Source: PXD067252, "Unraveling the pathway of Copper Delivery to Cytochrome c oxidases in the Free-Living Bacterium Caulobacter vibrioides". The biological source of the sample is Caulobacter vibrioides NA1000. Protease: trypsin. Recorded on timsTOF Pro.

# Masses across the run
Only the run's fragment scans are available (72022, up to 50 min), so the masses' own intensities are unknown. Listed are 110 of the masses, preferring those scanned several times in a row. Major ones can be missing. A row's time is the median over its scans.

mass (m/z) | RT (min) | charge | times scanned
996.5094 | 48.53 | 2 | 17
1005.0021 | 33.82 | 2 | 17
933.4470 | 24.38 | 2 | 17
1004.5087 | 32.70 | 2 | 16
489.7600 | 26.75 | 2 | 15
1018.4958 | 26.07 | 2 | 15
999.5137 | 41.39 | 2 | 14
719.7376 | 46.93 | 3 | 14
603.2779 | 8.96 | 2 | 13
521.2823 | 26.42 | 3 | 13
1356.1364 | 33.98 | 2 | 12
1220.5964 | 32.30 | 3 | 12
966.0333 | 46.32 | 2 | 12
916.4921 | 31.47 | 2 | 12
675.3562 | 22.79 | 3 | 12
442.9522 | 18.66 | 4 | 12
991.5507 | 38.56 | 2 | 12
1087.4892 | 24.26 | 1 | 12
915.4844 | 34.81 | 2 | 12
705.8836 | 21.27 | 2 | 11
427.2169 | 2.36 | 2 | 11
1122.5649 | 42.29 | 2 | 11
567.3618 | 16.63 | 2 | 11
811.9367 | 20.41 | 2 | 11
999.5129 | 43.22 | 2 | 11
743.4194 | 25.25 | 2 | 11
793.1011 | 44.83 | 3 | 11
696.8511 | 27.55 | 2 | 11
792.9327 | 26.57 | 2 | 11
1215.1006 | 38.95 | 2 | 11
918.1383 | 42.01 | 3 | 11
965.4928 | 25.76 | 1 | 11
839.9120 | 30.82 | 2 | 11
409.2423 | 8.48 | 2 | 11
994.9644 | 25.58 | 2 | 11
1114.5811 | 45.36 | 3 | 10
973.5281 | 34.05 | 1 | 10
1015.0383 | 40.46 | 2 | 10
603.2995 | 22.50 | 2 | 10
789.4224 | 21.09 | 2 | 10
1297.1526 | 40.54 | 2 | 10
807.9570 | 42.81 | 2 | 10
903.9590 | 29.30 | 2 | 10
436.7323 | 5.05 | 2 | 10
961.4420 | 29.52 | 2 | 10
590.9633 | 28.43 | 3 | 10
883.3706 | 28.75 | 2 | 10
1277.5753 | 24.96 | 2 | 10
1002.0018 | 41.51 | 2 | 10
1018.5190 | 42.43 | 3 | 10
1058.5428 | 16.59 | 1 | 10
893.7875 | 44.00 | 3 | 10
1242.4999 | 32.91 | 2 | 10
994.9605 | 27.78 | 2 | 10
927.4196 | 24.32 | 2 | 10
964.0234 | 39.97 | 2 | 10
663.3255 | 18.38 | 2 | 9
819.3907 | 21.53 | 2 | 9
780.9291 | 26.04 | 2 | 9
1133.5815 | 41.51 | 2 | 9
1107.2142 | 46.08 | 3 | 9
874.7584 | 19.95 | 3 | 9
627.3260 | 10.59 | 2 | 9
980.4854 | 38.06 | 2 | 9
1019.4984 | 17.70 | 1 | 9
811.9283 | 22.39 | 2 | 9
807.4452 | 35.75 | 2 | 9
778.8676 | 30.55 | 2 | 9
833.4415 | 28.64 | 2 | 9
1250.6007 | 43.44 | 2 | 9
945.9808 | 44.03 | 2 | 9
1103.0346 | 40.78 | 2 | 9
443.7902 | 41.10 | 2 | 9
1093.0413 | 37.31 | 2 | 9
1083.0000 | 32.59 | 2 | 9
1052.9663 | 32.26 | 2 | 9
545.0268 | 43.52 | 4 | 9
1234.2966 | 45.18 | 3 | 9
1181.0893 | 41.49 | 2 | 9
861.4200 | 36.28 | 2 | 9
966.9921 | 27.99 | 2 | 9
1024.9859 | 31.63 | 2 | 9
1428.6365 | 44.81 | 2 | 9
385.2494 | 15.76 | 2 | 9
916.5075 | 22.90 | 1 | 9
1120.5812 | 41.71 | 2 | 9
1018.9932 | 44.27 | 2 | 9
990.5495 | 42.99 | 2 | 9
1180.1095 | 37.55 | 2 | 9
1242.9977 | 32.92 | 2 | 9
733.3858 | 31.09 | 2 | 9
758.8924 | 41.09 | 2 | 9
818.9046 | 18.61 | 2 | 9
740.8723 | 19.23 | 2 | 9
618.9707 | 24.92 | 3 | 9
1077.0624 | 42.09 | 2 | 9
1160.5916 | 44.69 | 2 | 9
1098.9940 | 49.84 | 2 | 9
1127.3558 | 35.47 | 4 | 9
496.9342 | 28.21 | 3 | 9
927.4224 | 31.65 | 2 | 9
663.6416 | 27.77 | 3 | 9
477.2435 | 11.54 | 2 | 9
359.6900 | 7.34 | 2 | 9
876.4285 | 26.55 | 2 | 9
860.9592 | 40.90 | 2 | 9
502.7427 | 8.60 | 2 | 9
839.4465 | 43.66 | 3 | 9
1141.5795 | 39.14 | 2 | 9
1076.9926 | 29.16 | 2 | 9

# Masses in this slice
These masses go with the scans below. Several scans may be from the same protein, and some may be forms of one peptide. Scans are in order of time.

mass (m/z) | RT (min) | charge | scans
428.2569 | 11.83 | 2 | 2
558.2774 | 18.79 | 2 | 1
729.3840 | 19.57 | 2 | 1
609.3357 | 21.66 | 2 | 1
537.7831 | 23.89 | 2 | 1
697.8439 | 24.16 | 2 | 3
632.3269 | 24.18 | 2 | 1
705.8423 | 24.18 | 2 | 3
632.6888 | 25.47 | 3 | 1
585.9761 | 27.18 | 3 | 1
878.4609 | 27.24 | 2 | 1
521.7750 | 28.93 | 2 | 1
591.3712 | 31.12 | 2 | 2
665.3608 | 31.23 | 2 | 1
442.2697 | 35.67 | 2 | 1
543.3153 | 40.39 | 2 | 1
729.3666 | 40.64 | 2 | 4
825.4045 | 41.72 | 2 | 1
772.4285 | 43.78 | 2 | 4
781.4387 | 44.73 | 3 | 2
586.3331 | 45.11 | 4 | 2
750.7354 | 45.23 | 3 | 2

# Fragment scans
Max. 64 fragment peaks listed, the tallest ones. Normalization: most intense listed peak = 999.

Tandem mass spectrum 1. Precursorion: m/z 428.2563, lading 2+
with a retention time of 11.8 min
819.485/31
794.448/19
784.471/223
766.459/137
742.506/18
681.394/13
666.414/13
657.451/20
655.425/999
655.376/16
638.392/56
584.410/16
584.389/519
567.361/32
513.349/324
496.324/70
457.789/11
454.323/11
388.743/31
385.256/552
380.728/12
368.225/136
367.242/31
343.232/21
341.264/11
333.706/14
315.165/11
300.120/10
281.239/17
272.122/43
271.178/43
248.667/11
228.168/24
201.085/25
Interpreted peaks: 385.26 -> y3; 513.35 -> y4; 584.39 -> y5; 655.43 -> y6; 784.47 -> y7; 201.09 -> b2; 272.12 -> b3; 681.39 -> b7; 271.18 -> y2-17; 367.24 -> y3-18; 368.23 -> y3-17; 496.32 -> y4-17; 248.67 -> y4-17^2; 567.36 -> y5-17; 638.39 -> y6-17; 766.46 -> y7-18
Peptide call: AEAAKPLR (very high)

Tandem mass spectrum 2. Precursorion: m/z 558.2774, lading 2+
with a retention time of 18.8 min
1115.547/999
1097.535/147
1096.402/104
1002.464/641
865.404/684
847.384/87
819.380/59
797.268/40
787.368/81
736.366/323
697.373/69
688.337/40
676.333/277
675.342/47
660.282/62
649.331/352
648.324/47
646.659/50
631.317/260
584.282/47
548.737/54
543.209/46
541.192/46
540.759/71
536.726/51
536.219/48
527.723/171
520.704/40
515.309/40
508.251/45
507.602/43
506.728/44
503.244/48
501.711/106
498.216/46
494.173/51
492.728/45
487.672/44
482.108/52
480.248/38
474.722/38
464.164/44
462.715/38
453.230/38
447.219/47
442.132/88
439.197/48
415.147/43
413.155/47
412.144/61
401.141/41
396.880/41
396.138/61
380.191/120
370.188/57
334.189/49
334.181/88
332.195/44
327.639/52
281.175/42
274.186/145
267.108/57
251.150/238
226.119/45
Interpreted peaks: 649.33 -> y5; 736.37 -> y6; 865.40 -> y7; 1002.46 -> y8; 251.15 -> b2; 380.19 -> b3; 631.32 -> y5-18; 492.73 -> y8-18^2; 1115.55 -> precursor
Peptide call: LHESPTFER (very high)

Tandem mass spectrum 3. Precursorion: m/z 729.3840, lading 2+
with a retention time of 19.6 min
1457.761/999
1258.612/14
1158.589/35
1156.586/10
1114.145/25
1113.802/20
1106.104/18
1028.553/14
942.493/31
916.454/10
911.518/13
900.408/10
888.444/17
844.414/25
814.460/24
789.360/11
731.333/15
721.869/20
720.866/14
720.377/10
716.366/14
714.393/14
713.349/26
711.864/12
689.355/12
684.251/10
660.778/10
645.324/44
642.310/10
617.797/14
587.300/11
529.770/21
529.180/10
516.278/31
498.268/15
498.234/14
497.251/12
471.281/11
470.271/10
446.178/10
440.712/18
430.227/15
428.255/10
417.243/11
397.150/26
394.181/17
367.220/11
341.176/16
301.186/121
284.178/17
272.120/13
Interpreted peaks: 301.19 -> y3; 430.23 -> y4; 942.49 -> y9; 1258.61 -> y13; 516.28 -> b6; 645.32 -> b7; 716.37 -> b8; 844.41 -> b9; 1028.55 -> b11; 341.18 -> b4-17; 498.27 -> b6-18; 720.38 -> precursor-18^2; 720.87 -> precursor-17^2; 1457.76 -> precursor
Peptide call: KASASAEAQALEPGK (very high)

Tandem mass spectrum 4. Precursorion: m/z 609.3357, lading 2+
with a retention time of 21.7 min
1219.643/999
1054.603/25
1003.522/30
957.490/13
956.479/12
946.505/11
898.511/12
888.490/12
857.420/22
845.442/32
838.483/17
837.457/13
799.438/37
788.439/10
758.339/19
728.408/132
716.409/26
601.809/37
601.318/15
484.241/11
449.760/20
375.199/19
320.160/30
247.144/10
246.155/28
Interpreted peaks: 728.41 -> y7; 799.44 -> y8; 898.51 -> y9; 449.76 -> y9^2; 1054.60 -> y11; 320.16 -> b3
Peptide call: YGVVAPGKVDGR (high)

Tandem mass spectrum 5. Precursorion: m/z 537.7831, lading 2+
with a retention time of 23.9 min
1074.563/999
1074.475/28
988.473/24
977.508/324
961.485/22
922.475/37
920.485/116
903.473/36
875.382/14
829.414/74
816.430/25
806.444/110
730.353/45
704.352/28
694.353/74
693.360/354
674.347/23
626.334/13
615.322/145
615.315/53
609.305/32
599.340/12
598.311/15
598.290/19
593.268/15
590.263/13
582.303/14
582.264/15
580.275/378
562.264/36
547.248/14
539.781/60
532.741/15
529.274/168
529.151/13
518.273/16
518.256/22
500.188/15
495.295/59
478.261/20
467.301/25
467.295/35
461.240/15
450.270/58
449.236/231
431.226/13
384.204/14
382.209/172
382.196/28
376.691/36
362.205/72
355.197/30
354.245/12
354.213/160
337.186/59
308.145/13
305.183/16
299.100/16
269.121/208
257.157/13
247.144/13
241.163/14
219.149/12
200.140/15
Interpreted peaks: 305.18 -> y3; 362.21 -> y4; 449.24 -> y5; 580.28 -> y6; 693.36 -> y7; 806.44 -> y8; 920.49 -> y9; 977.51 -> y10; 269.12 -> b3; 382.21 -> b4; 495.30 -> b5; 626.33 -> b6; 431.23 -> y5-18; 562.26 -> y6-18; 478.26 -> b5-17; 609.31 -> b6-17; 354.21 -> a4; 467.30 -> a5; 529.27 -> precursor-17^2; 1074.56 -> precursor
Peptide call: PGNIIMSGGTK (very high)

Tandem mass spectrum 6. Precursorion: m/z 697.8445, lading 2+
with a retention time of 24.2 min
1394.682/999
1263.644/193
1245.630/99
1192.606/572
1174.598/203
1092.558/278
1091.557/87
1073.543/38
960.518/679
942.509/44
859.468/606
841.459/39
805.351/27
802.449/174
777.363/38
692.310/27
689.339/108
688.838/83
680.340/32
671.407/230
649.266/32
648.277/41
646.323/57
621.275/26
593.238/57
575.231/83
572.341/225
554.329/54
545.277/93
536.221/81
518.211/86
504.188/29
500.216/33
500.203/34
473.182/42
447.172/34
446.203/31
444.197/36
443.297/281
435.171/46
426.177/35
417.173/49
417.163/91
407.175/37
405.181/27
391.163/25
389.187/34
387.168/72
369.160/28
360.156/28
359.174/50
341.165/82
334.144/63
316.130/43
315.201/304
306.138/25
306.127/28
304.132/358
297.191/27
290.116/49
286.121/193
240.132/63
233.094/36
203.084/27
Interpreted peaks: 315.20 -> y3; 443.30 -> y4; 572.34 -> y5; 671.41 -> y6; 802.45 -> y7; 859.47 -> y8; 960.52 -> y9; 1091.56 -> y10; 1192.61 -> y11; 1263.64 -> y12; 203.08 -> b2; 304.13 -> b3; 435.17 -> b4; 536.22 -> b5; 593.24 -> b6; 297.19 -> y3-18; 554.33 -> y5-18; 841.46 -> y8-18; 942.51 -> y9-18; 1073.54 -> y10-18; 1174.60 -> y11-18; 1245.63 -> y12-18; 286.12 -> b3-18; 417.16 -> b4-18; 518.21 -> b5-18; 575.23 -> b6-18; 407.18 -> a4; 688.84 -> precursor-18^2; 1394.68 -> precursor; 233.09 -> int TM; 290.12 -> int MTG; 316.13 -> int TMT-18; 334.14 -> int TMT; 360.16 -> int MVE; 389.19 -> int TGMV; 391.16 -> int TMTG; 405.18 -> int ATMT; 689.34 -> precursor-18^2 isotope
Peptide call: MATMTGMVEKPAK (very high)

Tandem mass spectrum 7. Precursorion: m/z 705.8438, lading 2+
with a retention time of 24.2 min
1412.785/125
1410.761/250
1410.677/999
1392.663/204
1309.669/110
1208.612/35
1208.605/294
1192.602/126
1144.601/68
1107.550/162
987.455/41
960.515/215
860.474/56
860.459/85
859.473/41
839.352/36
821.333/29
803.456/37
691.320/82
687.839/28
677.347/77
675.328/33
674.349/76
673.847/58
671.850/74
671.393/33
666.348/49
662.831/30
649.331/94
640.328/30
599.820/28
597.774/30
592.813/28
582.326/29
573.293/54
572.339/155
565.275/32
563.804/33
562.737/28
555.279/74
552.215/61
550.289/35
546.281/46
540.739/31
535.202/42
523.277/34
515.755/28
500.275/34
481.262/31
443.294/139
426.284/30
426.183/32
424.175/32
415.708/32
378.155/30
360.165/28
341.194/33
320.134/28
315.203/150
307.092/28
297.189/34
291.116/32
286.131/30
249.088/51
Against scan 6, the neutral mass is about 16.00 Da heavier. Shared peaks include scan 6's y3, y4, y5, y8 and y9. Moved by the same mass: scan 6's b5 to 552.22, y10 to 1107.55, y11 to 1208.61.
Interpreted peaks: 315.20 -> y3; 443.29 -> y4; 572.34 -> y5; 859.47 -> y8; 960.52 -> y9; 1107.55 -> y10; 1208.61 -> y11; 640.33 -> y12^2; 552.22 -> b5; 839.35 -> b8; 1144.60 -> y11-64; 821.33 -> b8-18; 673.85 -> precursor-64^2; 1410.68 -> precursor; 674.35 -> precursor-64^2 isotope
Peptide call: MATM(+15.99)TGMVEKPAK (moderate) or M(+15.99)ATMTGMVEKPAK (very low)

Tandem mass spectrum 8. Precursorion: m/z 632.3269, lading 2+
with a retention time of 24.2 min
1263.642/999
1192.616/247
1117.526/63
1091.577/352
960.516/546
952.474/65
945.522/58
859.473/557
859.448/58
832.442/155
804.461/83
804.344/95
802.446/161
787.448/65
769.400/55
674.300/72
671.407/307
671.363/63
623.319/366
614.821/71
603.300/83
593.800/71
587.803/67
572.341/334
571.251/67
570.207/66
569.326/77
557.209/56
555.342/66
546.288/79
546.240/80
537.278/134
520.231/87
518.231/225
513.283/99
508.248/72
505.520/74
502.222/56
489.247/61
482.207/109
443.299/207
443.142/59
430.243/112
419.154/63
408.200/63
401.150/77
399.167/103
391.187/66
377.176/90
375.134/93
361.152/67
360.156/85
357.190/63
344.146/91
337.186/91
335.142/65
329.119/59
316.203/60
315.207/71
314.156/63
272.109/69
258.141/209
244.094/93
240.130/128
Against scan 6, the neutral mass is about 131.04 Da lighter. Recurring here: that scan's y4, y5, y6, y7, y8, y9, y10 and y11.
Interpreted peaks: 315.21 -> y3; 443.30 -> y4; 572.34 -> y5; 671.41 -> y6; 802.45 -> y7; 859.47 -> y8; 430.24 -> y8^2; 960.52 -> y9; 1091.58 -> y10; 546.29 -> y10^2; 1192.62 -> y11; 1117.53 -> b11; 537.28 -> y10-18^2; 587.80 -> y11-18^2; 674.30 -> b7-18; 623.32 -> precursor-18^2; 1263.64 -> precursor
Peptide call: ATMTGMVEKPAK (very high)

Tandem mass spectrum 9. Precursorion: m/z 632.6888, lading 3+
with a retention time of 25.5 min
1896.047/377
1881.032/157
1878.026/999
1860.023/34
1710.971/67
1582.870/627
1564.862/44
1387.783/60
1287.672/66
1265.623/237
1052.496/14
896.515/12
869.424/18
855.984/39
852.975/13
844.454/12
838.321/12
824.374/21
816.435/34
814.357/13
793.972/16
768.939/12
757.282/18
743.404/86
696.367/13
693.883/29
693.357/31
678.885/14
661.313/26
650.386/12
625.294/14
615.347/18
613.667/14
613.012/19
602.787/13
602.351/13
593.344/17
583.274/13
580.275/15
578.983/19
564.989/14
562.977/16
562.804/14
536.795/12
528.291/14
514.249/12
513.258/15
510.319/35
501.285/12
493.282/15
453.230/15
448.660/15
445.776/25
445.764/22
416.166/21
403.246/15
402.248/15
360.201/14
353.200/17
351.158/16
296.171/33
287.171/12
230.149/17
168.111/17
Interpreted peaks: 580.28 -> y6; 693.36 -> y7; 1287.67 -> y13; 693.88 -> y14^2; 743.40 -> y15^2; 1582.87 -> y16; 528.29 -> y16^3; 1710.97 -> y17; 855.98 -> y17^2; 602.35 -> b12^2; 230.15 -> y2-18; 287.17 -> y3-18; 1564.86 -> y16-18; 296.17 -> b3-18; 493.28 -> b5-17; 536.80 -> b11-18^2; 593.34 -> b12-18^2; 650.39 -> b13-17^2; 816.44 -> b17-17^2; 1896.05 -> precursor
Peptide call: QGKPVVGRPGNIIMSGGTK (high)

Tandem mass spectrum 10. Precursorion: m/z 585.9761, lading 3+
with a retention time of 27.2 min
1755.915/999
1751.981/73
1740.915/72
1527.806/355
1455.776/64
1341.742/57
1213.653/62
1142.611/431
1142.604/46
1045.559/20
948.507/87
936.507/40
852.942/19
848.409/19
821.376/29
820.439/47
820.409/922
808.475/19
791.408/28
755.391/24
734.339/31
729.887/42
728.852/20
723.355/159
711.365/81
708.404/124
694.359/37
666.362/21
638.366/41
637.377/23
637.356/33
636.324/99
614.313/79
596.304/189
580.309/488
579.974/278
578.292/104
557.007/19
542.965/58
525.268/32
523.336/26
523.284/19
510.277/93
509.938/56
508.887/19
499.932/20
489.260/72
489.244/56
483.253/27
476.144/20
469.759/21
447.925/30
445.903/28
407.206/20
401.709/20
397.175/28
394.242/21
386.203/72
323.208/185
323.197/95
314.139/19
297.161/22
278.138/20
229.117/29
Interpreted peaks: 489.26 -> y3; 636.32 -> y4; 723.36 -> y5; 820.41 -> y6; 948.51 -> y7; 1045.56 -> y8; 523.28 -> y8^2; 1142.61 -> y9; 1213.65 -> y10; 1341.74 -> y11; 1527.81 -> y13; 509.94 -> y13^3; 542.97 -> y14^3; 229.12 -> b2; 614.31 -> b6; 711.37 -> b7; 936.51 -> b9; 791.41 -> b14^2; 401.71 -> y6-18^2; 755.39 -> y13-18^2; 397.18 -> b4-18; 525.27 -> b5-18; 596.30 -> b6-18; 579.97 -> precursor-18^3; 580.31 -> precursor-17^3; 1755.92 -> precursor; 323.21 -> int PPK; 386.20 -> int ADKA; 394.24 -> int KAPP
Peptide call: EVADKAPPKPSFWQR (very high)

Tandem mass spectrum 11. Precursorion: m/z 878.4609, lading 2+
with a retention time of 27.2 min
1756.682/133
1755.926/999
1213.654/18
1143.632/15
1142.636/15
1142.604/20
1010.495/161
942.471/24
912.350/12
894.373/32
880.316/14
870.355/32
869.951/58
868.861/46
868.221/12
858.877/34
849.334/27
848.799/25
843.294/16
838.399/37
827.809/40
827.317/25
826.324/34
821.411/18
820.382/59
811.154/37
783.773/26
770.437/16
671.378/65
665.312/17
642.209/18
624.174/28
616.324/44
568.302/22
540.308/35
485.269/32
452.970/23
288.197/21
Interpreted peaks: 1142.60 -> y9; 1213.65 -> y10; 671.38 -> y11^2; 869.95 -> precursor-17^2; 1755.93 -> precursor
Peptide call: EVADKAPPKPSFWQR (low)

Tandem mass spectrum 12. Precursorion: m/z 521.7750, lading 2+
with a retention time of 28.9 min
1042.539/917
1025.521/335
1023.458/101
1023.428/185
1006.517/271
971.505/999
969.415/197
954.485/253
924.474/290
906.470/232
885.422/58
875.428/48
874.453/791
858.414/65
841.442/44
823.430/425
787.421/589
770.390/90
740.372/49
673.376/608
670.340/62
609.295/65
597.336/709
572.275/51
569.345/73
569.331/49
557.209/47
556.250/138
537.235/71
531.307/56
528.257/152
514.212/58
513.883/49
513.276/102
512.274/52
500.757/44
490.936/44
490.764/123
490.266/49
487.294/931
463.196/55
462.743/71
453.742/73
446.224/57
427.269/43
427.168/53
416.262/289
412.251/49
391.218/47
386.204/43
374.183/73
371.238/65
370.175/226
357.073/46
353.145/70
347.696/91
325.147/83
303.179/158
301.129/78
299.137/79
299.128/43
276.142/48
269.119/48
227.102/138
Interpreted peaks: 303.18 -> y3; 416.26 -> y4; 487.29 -> y5; 673.38 -> y6; 787.42 -> y7; 874.45 -> y8; 971.51 -> y9; 370.18 -> b4; 556.25 -> b5; 740.37 -> b7; 770.39 -> y7-17; 954.49 -> y9-17; 353.15 -> b4-17; 528.26 -> a5; 1042.54 -> precursor; 299.14 -> int PSN; 301.13 -> int NW
Peptide call: APSNWAIAGR (very high)

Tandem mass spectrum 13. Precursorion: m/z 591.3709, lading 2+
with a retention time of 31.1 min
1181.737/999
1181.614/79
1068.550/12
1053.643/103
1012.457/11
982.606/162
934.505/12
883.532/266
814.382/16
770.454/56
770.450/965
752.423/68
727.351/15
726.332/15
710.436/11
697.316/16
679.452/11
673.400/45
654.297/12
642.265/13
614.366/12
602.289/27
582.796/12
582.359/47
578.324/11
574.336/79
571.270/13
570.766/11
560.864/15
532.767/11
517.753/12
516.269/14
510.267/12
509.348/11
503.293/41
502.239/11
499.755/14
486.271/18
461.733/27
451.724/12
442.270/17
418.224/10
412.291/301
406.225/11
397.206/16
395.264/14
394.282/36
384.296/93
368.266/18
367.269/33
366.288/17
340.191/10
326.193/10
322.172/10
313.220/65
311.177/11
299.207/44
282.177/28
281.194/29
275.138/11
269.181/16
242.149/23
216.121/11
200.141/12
Interpreted peaks: 503.29 -> y5; 574.34 -> y6; 673.40 -> y7; 770.45 -> y8; 883.53 -> y9; 442.27 -> y9^2; 982.61 -> y10; 1053.64 -> y11; 200.14 -> b2; 299.21 -> b3; 412.29 -> b4; 509.35 -> b5; 679.45 -> b7; 486.27 -> y5-17; 281.19 -> b3-18; 282.18 -> b3-17; 394.28 -> b4-18; 395.26 -> b4-17; 384.30 -> a4; 582.36 -> precursor-18^2; 1181.74 -> precursor; 242.15 -> int AGL
Peptide call: KAVLPVAGLGTR (very high)

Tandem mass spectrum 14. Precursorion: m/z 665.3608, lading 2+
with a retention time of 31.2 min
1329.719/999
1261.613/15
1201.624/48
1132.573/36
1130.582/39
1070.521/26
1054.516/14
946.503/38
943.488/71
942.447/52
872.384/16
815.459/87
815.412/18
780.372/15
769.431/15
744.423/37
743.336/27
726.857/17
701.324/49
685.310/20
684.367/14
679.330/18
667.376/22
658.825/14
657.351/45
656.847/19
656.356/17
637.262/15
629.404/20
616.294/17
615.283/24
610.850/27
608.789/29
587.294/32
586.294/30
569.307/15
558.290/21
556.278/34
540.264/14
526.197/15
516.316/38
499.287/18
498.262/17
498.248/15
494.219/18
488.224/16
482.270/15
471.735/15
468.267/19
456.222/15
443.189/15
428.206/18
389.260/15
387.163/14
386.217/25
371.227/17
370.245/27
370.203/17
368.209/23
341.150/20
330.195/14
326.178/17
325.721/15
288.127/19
Interpreted peaks: 516.32 -> y5; 629.40 -> y6; 744.42 -> y7; 815.46 -> y8; 1130.58 -> y10; 1201.62 -> y11; 386.22 -> b3; 586.29 -> b5; 701.32 -> b6; 471.74 -> b9^2; 1070.52 -> b10; 370.25 -> y3-18; 371.23 -> y3-17; 499.29 -> y5-17; 368.21 -> b3-18; 656.36 -> precursor-18^2; 656.85 -> precursor-17^2; 1329.72 -> precursor; 387.16 -> int AWE
Peptide call: KAWEADLGAQLK (very high)

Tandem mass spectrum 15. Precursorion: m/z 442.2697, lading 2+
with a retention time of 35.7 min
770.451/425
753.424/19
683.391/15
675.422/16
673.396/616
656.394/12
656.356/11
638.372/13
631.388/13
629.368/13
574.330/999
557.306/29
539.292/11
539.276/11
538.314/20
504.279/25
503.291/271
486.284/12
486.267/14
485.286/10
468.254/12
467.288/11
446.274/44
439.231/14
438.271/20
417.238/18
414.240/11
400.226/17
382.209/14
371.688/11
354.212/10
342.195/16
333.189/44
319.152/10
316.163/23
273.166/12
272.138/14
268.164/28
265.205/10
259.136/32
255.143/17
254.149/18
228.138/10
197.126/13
Compared with scan 13, this peptide measures about 298.20 Da lighter. Recurring here: that scan's y5, y6, y7 and y8.
Interpreted peaks: 333.19 -> y3; 446.27 -> y4; 503.29 -> y5; 574.33 -> y6; 673.40 -> y7; 770.45 -> y8; 438.27 -> b5; 259.14 -> y2-17; 316.16 -> y3-17; 485.29 -> y5-18; 486.27 -> y5-17; 557.31 -> y6-17; 753.42 -> y8-17; 268.16 -> int PVA
Peptide call: LPVAGLGTR (very high)

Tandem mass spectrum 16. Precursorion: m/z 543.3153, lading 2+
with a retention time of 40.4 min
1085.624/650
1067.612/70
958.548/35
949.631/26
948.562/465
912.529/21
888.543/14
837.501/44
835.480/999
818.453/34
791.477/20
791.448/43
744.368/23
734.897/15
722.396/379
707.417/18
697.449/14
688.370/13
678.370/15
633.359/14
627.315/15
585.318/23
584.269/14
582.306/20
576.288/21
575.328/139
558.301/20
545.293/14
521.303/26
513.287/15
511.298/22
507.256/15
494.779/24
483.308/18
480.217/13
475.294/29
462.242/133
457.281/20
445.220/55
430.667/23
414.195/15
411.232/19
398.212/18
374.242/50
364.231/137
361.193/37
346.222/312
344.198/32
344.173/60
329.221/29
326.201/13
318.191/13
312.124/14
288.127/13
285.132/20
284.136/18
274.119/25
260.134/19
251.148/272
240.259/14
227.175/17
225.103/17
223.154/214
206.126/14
Interpreted peaks: 361.19 -> y2; 462.24 -> y3; 575.33 -> y4; 722.40 -> y5; 835.48 -> y6; 948.56 -> y7; 251.15 -> b2; 364.23 -> b3; 511.30 -> b4; 344.17 -> y2-17; 445.22 -> y3-17; 558.30 -> y4-17; 818.45 -> y6-17; 346.22 -> b3-18; 707.42 -> b6-18; 223.15 -> a2; 227.18 -> int LL; 374.24 -> int LLF
Peptide call: HLLFLTWR (very high)

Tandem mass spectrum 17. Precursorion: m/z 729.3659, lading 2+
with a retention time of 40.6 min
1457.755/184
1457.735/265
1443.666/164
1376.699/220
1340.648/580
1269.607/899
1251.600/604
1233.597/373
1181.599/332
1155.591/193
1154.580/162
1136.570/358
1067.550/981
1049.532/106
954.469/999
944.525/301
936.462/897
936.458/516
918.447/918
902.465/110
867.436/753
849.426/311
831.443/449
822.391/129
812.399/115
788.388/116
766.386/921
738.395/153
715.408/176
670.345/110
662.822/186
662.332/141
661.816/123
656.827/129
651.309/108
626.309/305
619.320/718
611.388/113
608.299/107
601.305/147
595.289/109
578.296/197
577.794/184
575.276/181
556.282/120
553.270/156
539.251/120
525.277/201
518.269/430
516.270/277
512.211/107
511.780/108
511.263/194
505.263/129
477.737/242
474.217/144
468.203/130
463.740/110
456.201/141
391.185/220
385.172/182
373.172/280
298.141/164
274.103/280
Interpreted peaks: 391.19 -> y4; 518.27 -> b4; 619.32 -> b5; 766.39 -> b6; 867.44 -> b7; 954.47 -> b8; 477.74 -> b8^2; 1067.55 -> b9; 1154.58 -> b10; 577.79 -> b10^2; 1269.61 -> b11; 1340.65 -> b12; 373.17 -> y4-18; 601.31 -> b5-18; 849.43 -> b7-18; 936.46 -> b8-18; 1049.53 -> b9-18; 525.28 -> b9-18^2; 1136.57 -> b10-18; 1251.60 -> b11-18; 626.31 -> b11-18^2; 661.82 -> b12-18^2; 738.40 -> a6; 274.10 -> int SDA; 578.30 -> b10^2 isotope; 1155.59 -> b10 isotope
Peptide call: VRDFTFTSLSDAV (very high)

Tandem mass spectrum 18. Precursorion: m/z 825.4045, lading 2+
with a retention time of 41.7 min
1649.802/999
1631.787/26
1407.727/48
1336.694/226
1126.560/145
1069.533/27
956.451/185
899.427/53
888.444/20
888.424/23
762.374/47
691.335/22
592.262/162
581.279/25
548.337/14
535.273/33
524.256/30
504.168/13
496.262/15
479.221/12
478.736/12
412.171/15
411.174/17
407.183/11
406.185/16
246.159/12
Interpreted peaks: 246.16 -> y2; 406.19 -> y3; 592.26 -> y4; 691.34 -> y5; 762.37 -> y6; 899.43 -> y7; 956.45 -> y8; 478.74 -> y8^2; 1069.53 -> y9; 535.27 -> y9^2; 1126.56 -> y10; 1336.69 -> y12; 1407.73 -> y13; 411.17 -> b4; 524.26 -> b5; 581.28 -> b6; 888.44 -> b9; 496.26 -> a5; 1649.80 -> precursor
Peptide call: (-17.03)-QMAPLGLGHAVWC(+57.02)AR (very high)

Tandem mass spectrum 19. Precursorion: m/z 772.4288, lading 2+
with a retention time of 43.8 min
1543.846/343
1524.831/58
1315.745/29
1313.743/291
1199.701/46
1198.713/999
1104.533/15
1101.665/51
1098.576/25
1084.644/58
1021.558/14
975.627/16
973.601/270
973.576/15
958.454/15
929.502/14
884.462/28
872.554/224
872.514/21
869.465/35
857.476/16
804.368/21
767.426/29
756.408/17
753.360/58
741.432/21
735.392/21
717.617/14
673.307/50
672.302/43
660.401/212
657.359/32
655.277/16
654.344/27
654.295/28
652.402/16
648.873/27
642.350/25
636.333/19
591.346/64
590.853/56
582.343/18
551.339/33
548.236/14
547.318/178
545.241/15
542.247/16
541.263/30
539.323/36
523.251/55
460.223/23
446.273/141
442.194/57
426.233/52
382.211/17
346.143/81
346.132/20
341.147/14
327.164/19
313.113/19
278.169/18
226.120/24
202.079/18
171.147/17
Interpreted peaks: 446.27 -> y4; 547.32 -> y5; 660.40 -> y6; 872.55 -> y8; 973.60 -> y9; 1101.67 -> y10; 551.34 -> y10^2; 1198.71 -> y11; 1313.74 -> y12; 346.14 -> b3; 672.30 -> b6; 884.46 -> b8; 1098.58 -> b10; 1084.64 -> y10-17; 590.85 -> y11-18^2; 591.35 -> y11-17^2; 648.87 -> y12-17^2; 654.30 -> b6-18; 655.28 -> b6-17; 753.36 -> b7-18; 1543.85 -> precursor; 226.12 -> int PQ; 327.16 -> int PQT; 341.15 -> int DPQ; 426.23 -> int PQTV; 442.19 -> int DPQT; 539.32 -> int PQTVL; 652.40 -> int PQTVLL
Peptide call: MVDPQTVLLTGLTR (very high)

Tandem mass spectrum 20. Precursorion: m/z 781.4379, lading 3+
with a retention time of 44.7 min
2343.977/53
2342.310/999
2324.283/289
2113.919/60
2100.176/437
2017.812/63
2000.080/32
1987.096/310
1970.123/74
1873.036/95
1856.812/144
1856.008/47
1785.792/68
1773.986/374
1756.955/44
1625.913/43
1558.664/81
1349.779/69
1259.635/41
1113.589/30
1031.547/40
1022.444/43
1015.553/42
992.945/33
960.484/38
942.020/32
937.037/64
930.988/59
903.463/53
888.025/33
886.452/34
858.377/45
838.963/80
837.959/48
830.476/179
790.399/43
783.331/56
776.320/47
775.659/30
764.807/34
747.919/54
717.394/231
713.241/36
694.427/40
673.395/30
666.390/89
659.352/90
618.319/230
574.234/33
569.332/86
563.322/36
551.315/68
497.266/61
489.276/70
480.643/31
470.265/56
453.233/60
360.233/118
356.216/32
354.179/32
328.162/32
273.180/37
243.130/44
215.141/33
Interpreted peaks: 360.23 -> y3; 489.28 -> y4; 618.32 -> y5; 717.39 -> y6; 830.48 -> y7; 497.27 -> y8^2; 837.96 -> y14^2; 1773.99 -> y15; 1873.04 -> y16; 937.04 -> y16^2; 1987.10 -> y17; 2100.18 -> y18; 243.13 -> b2; 356.22 -> b3; 470.27 -> b4; 569.33 -> b5; 1349.78 -> b12; 1625.91 -> b14; 1756.96 -> y15-17; 1856.01 -> y16-17; 453.23 -> b4-17; 551.32 -> b5-18; 666.39 -> b12-18^2; 747.92 -> b13-18^2; 215.14 -> a2; 2342.31 -> precursor
Peptide call: ELLNVVDRPILSYIVEEGRK (very high)

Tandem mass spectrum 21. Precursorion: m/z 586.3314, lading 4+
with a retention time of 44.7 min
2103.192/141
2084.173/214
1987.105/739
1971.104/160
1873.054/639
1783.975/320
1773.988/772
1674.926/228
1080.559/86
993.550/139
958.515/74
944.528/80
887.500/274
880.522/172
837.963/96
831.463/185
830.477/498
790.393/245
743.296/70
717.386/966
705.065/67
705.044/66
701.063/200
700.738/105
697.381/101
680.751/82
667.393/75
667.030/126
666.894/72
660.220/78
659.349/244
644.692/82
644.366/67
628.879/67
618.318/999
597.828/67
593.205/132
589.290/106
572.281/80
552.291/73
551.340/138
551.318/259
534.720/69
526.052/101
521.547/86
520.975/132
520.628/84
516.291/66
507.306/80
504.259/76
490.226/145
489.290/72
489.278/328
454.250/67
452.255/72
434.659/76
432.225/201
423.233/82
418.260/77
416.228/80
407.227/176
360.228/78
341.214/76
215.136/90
Same neutral mass as scan 20, at another charge and at about the same time. Shared peaks include that scan's y4, y5, y6, y7, y14^2, y15, y16 and y17.
Interpreted peaks: 360.23 -> y3; 489.28 -> y4; 618.32 -> y5; 717.39 -> y6; 830.48 -> y7; 993.55 -> y8; 1080.56 -> y9; 520.63 -> y13^3; 1674.93 -> y14; 837.96 -> y14^2; 1773.99 -> y15; 887.50 -> y15^2; 1873.05 -> y16; 1987.11 -> y17; 700.74 -> y18^3; 407.23 -> y7-17^2; 452.26 -> b4-18; 551.32 -> b5-18; 215.14 -> a2
Peptide call: ELLNVVDRPILSYIVEEGRK (very high)

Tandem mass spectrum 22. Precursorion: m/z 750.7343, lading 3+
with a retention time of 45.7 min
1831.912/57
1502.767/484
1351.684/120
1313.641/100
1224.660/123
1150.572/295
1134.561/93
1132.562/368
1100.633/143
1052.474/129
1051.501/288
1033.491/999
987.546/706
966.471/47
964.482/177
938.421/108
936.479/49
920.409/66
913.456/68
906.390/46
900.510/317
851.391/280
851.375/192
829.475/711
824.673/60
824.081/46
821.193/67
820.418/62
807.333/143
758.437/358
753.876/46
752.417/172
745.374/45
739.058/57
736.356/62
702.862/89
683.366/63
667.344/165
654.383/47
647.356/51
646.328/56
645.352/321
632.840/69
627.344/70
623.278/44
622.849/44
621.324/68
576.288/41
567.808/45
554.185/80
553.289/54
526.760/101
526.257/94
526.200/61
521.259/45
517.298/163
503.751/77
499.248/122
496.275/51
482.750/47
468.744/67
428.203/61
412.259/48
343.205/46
Interpreted peaks: 517.30 -> y5; 645.35 -> y6; 758.44 -> y7; 829.48 -> y8; 900.51 -> y9; 987.55 -> y10; 1100.63 -> y11; 621.32 -> b6; 736.36 -> b7; 851.39 -> b8; 964.48 -> b9; 482.75 -> b9^2; 1051.50 -> b10; 526.26 -> b10^2; 1150.57 -> b11; 627.34 -> y6-18; 1033.49 -> b10-18; 1132.56 -> b11-18; 1831.91 -> b18-17; 936.48 -> a9; 526.76 -> b10^2 isotope
Peptide call: LLAHDADDLSVLSAALQDAIAK (very high)

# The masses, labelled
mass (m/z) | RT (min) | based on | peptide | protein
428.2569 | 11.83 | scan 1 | AEAAKPLR | DUF2948 domain-containing protein (A0A0H3CAM6)
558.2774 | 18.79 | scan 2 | LHESPTFER | Transporter, major facilitator superfamily (A0A0H3C6B2)
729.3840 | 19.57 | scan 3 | KASASAEAQALEPGK | TldD/PmbA family protein (A0A0H3CB00)
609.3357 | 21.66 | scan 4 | YGVVAPGKVDGR | UTP--glucose-1-phosphate uridylyltransferase (A0A0H3CCD6)
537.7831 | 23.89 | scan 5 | PGNIIMSGGTK | TldD/PmbA family protein (A0A0H3CB00)
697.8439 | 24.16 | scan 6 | MATMTGMVEKPAK | UTP--glucose-1-phosphate uridylyltransferase (A0A0H3CCD6)
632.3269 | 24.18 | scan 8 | ATMTGMVEKPAK | UTP--glucose-1-phosphate uridylyltransferase (A0A0H3CCD6)
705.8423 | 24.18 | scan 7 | MATM(+15.99)TGMVEKPAK (site uncertain) | UTP--glucose-1-phosphate uridylyltransferase (A0A0H3CCD6)
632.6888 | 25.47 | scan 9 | QGKPVVGRPGNIIMSGGTK | TldD/PmbA family protein (A0A0H3CB00)
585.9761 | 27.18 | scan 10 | EVADKAPPKPSFWQR | Aldo-keto reductase family protein (A0A0H3C9H2)
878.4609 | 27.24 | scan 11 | EVADKAPPKPSFWQR (uncertain) | Aldo-keto reductase family protein (A0A0H3C9H2), if the peptide is right
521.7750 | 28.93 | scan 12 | APSNWAIAGR | UTP--glucose-1-phosphate uridylyltransferase (A0A0H3CCD6)
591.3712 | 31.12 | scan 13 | KAVLPVAGLGTR | UTP--glucose-1-phosphate uridylyltransferase (A0A0H3CCD6)
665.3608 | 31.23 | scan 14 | KAWEADLGAQLK | Transporter, major facilitator superfamily (A0A0H3C6B2)
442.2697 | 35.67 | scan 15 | LPVAGLGTR | UTP--glucose-1-phosphate uridylyltransferase (A0A0H3CCD6)
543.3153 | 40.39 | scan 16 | HLLFLTWR | Aldo-keto reductase family protein (A0A0H3C9H2)
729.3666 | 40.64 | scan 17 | VRDFTFTSLSDAV | TldD/PmbA family protein (A0A0H3CB00)
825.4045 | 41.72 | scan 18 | (-17.03)-QMAPLGLGHAVWC(+57.02)AR | UTP--glucose-1-phosphate uridylyltransferase (A0A0H3CCD6)
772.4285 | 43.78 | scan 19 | MVDPQTVLLTGLTR | TldD/PmbA family protein (A0A0H3CB00)
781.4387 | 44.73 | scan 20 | ELLNVVDRPILSYIVEEGRK | UTP--glucose-1-phosphate uridylyltransferase (A0A0H3CCD6)
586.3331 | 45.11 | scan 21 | ELLNVVDRPILSYIVEEGRK | UTP--glucose-1-phosphate uridylyltransferase (A0A0H3CCD6)
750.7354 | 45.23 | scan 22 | LLAHDADDLSVLSAALQDAIAK | DUF2948 domain-containing protein (A0A0H3CAM6)

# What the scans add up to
- Scans 1 and 22: 2 peptides of DUF2948 domain-containing protein (CCNA_02434, A0A0H3CAM6). These scans cover residues 2-31 of its 146 residues.
- Scans 2 and 14: 2 peptides of Transporter, major facilitator superfamily (CCNA_01031, A0A0H3C6B2). These scans cover residues 212-220 and 425-436 of its 550 residues.
- Scans 3, 5, 9, 17 and 19: 5 peptides of TldD/PmbA family protein (CCNA_02915, A0A0H3CB00). These scans cover residues 210-224, 322-340, 363-376 and 429-441 of its 441 residues.
- Scans 4, 6, 7, 8, 12, 13, 15, 18, 20 and 21: 8 peptides of UTP--glucose-1-phosphate uridylyltransferase (CCNA_03752, A0A0H3CCD6). These scans cover residues 13-24, 35-54, 112-126, 179-203 and 206-215 of its 298 residues.
- Scans 10 and 16: 2 peptides of Aldo-keto reductase family protein (CCNA_02590, A0A0H3C9H2). These scans cover residues 69-76 and 197-211 of its 296 residues. Scan 11 may belong here too.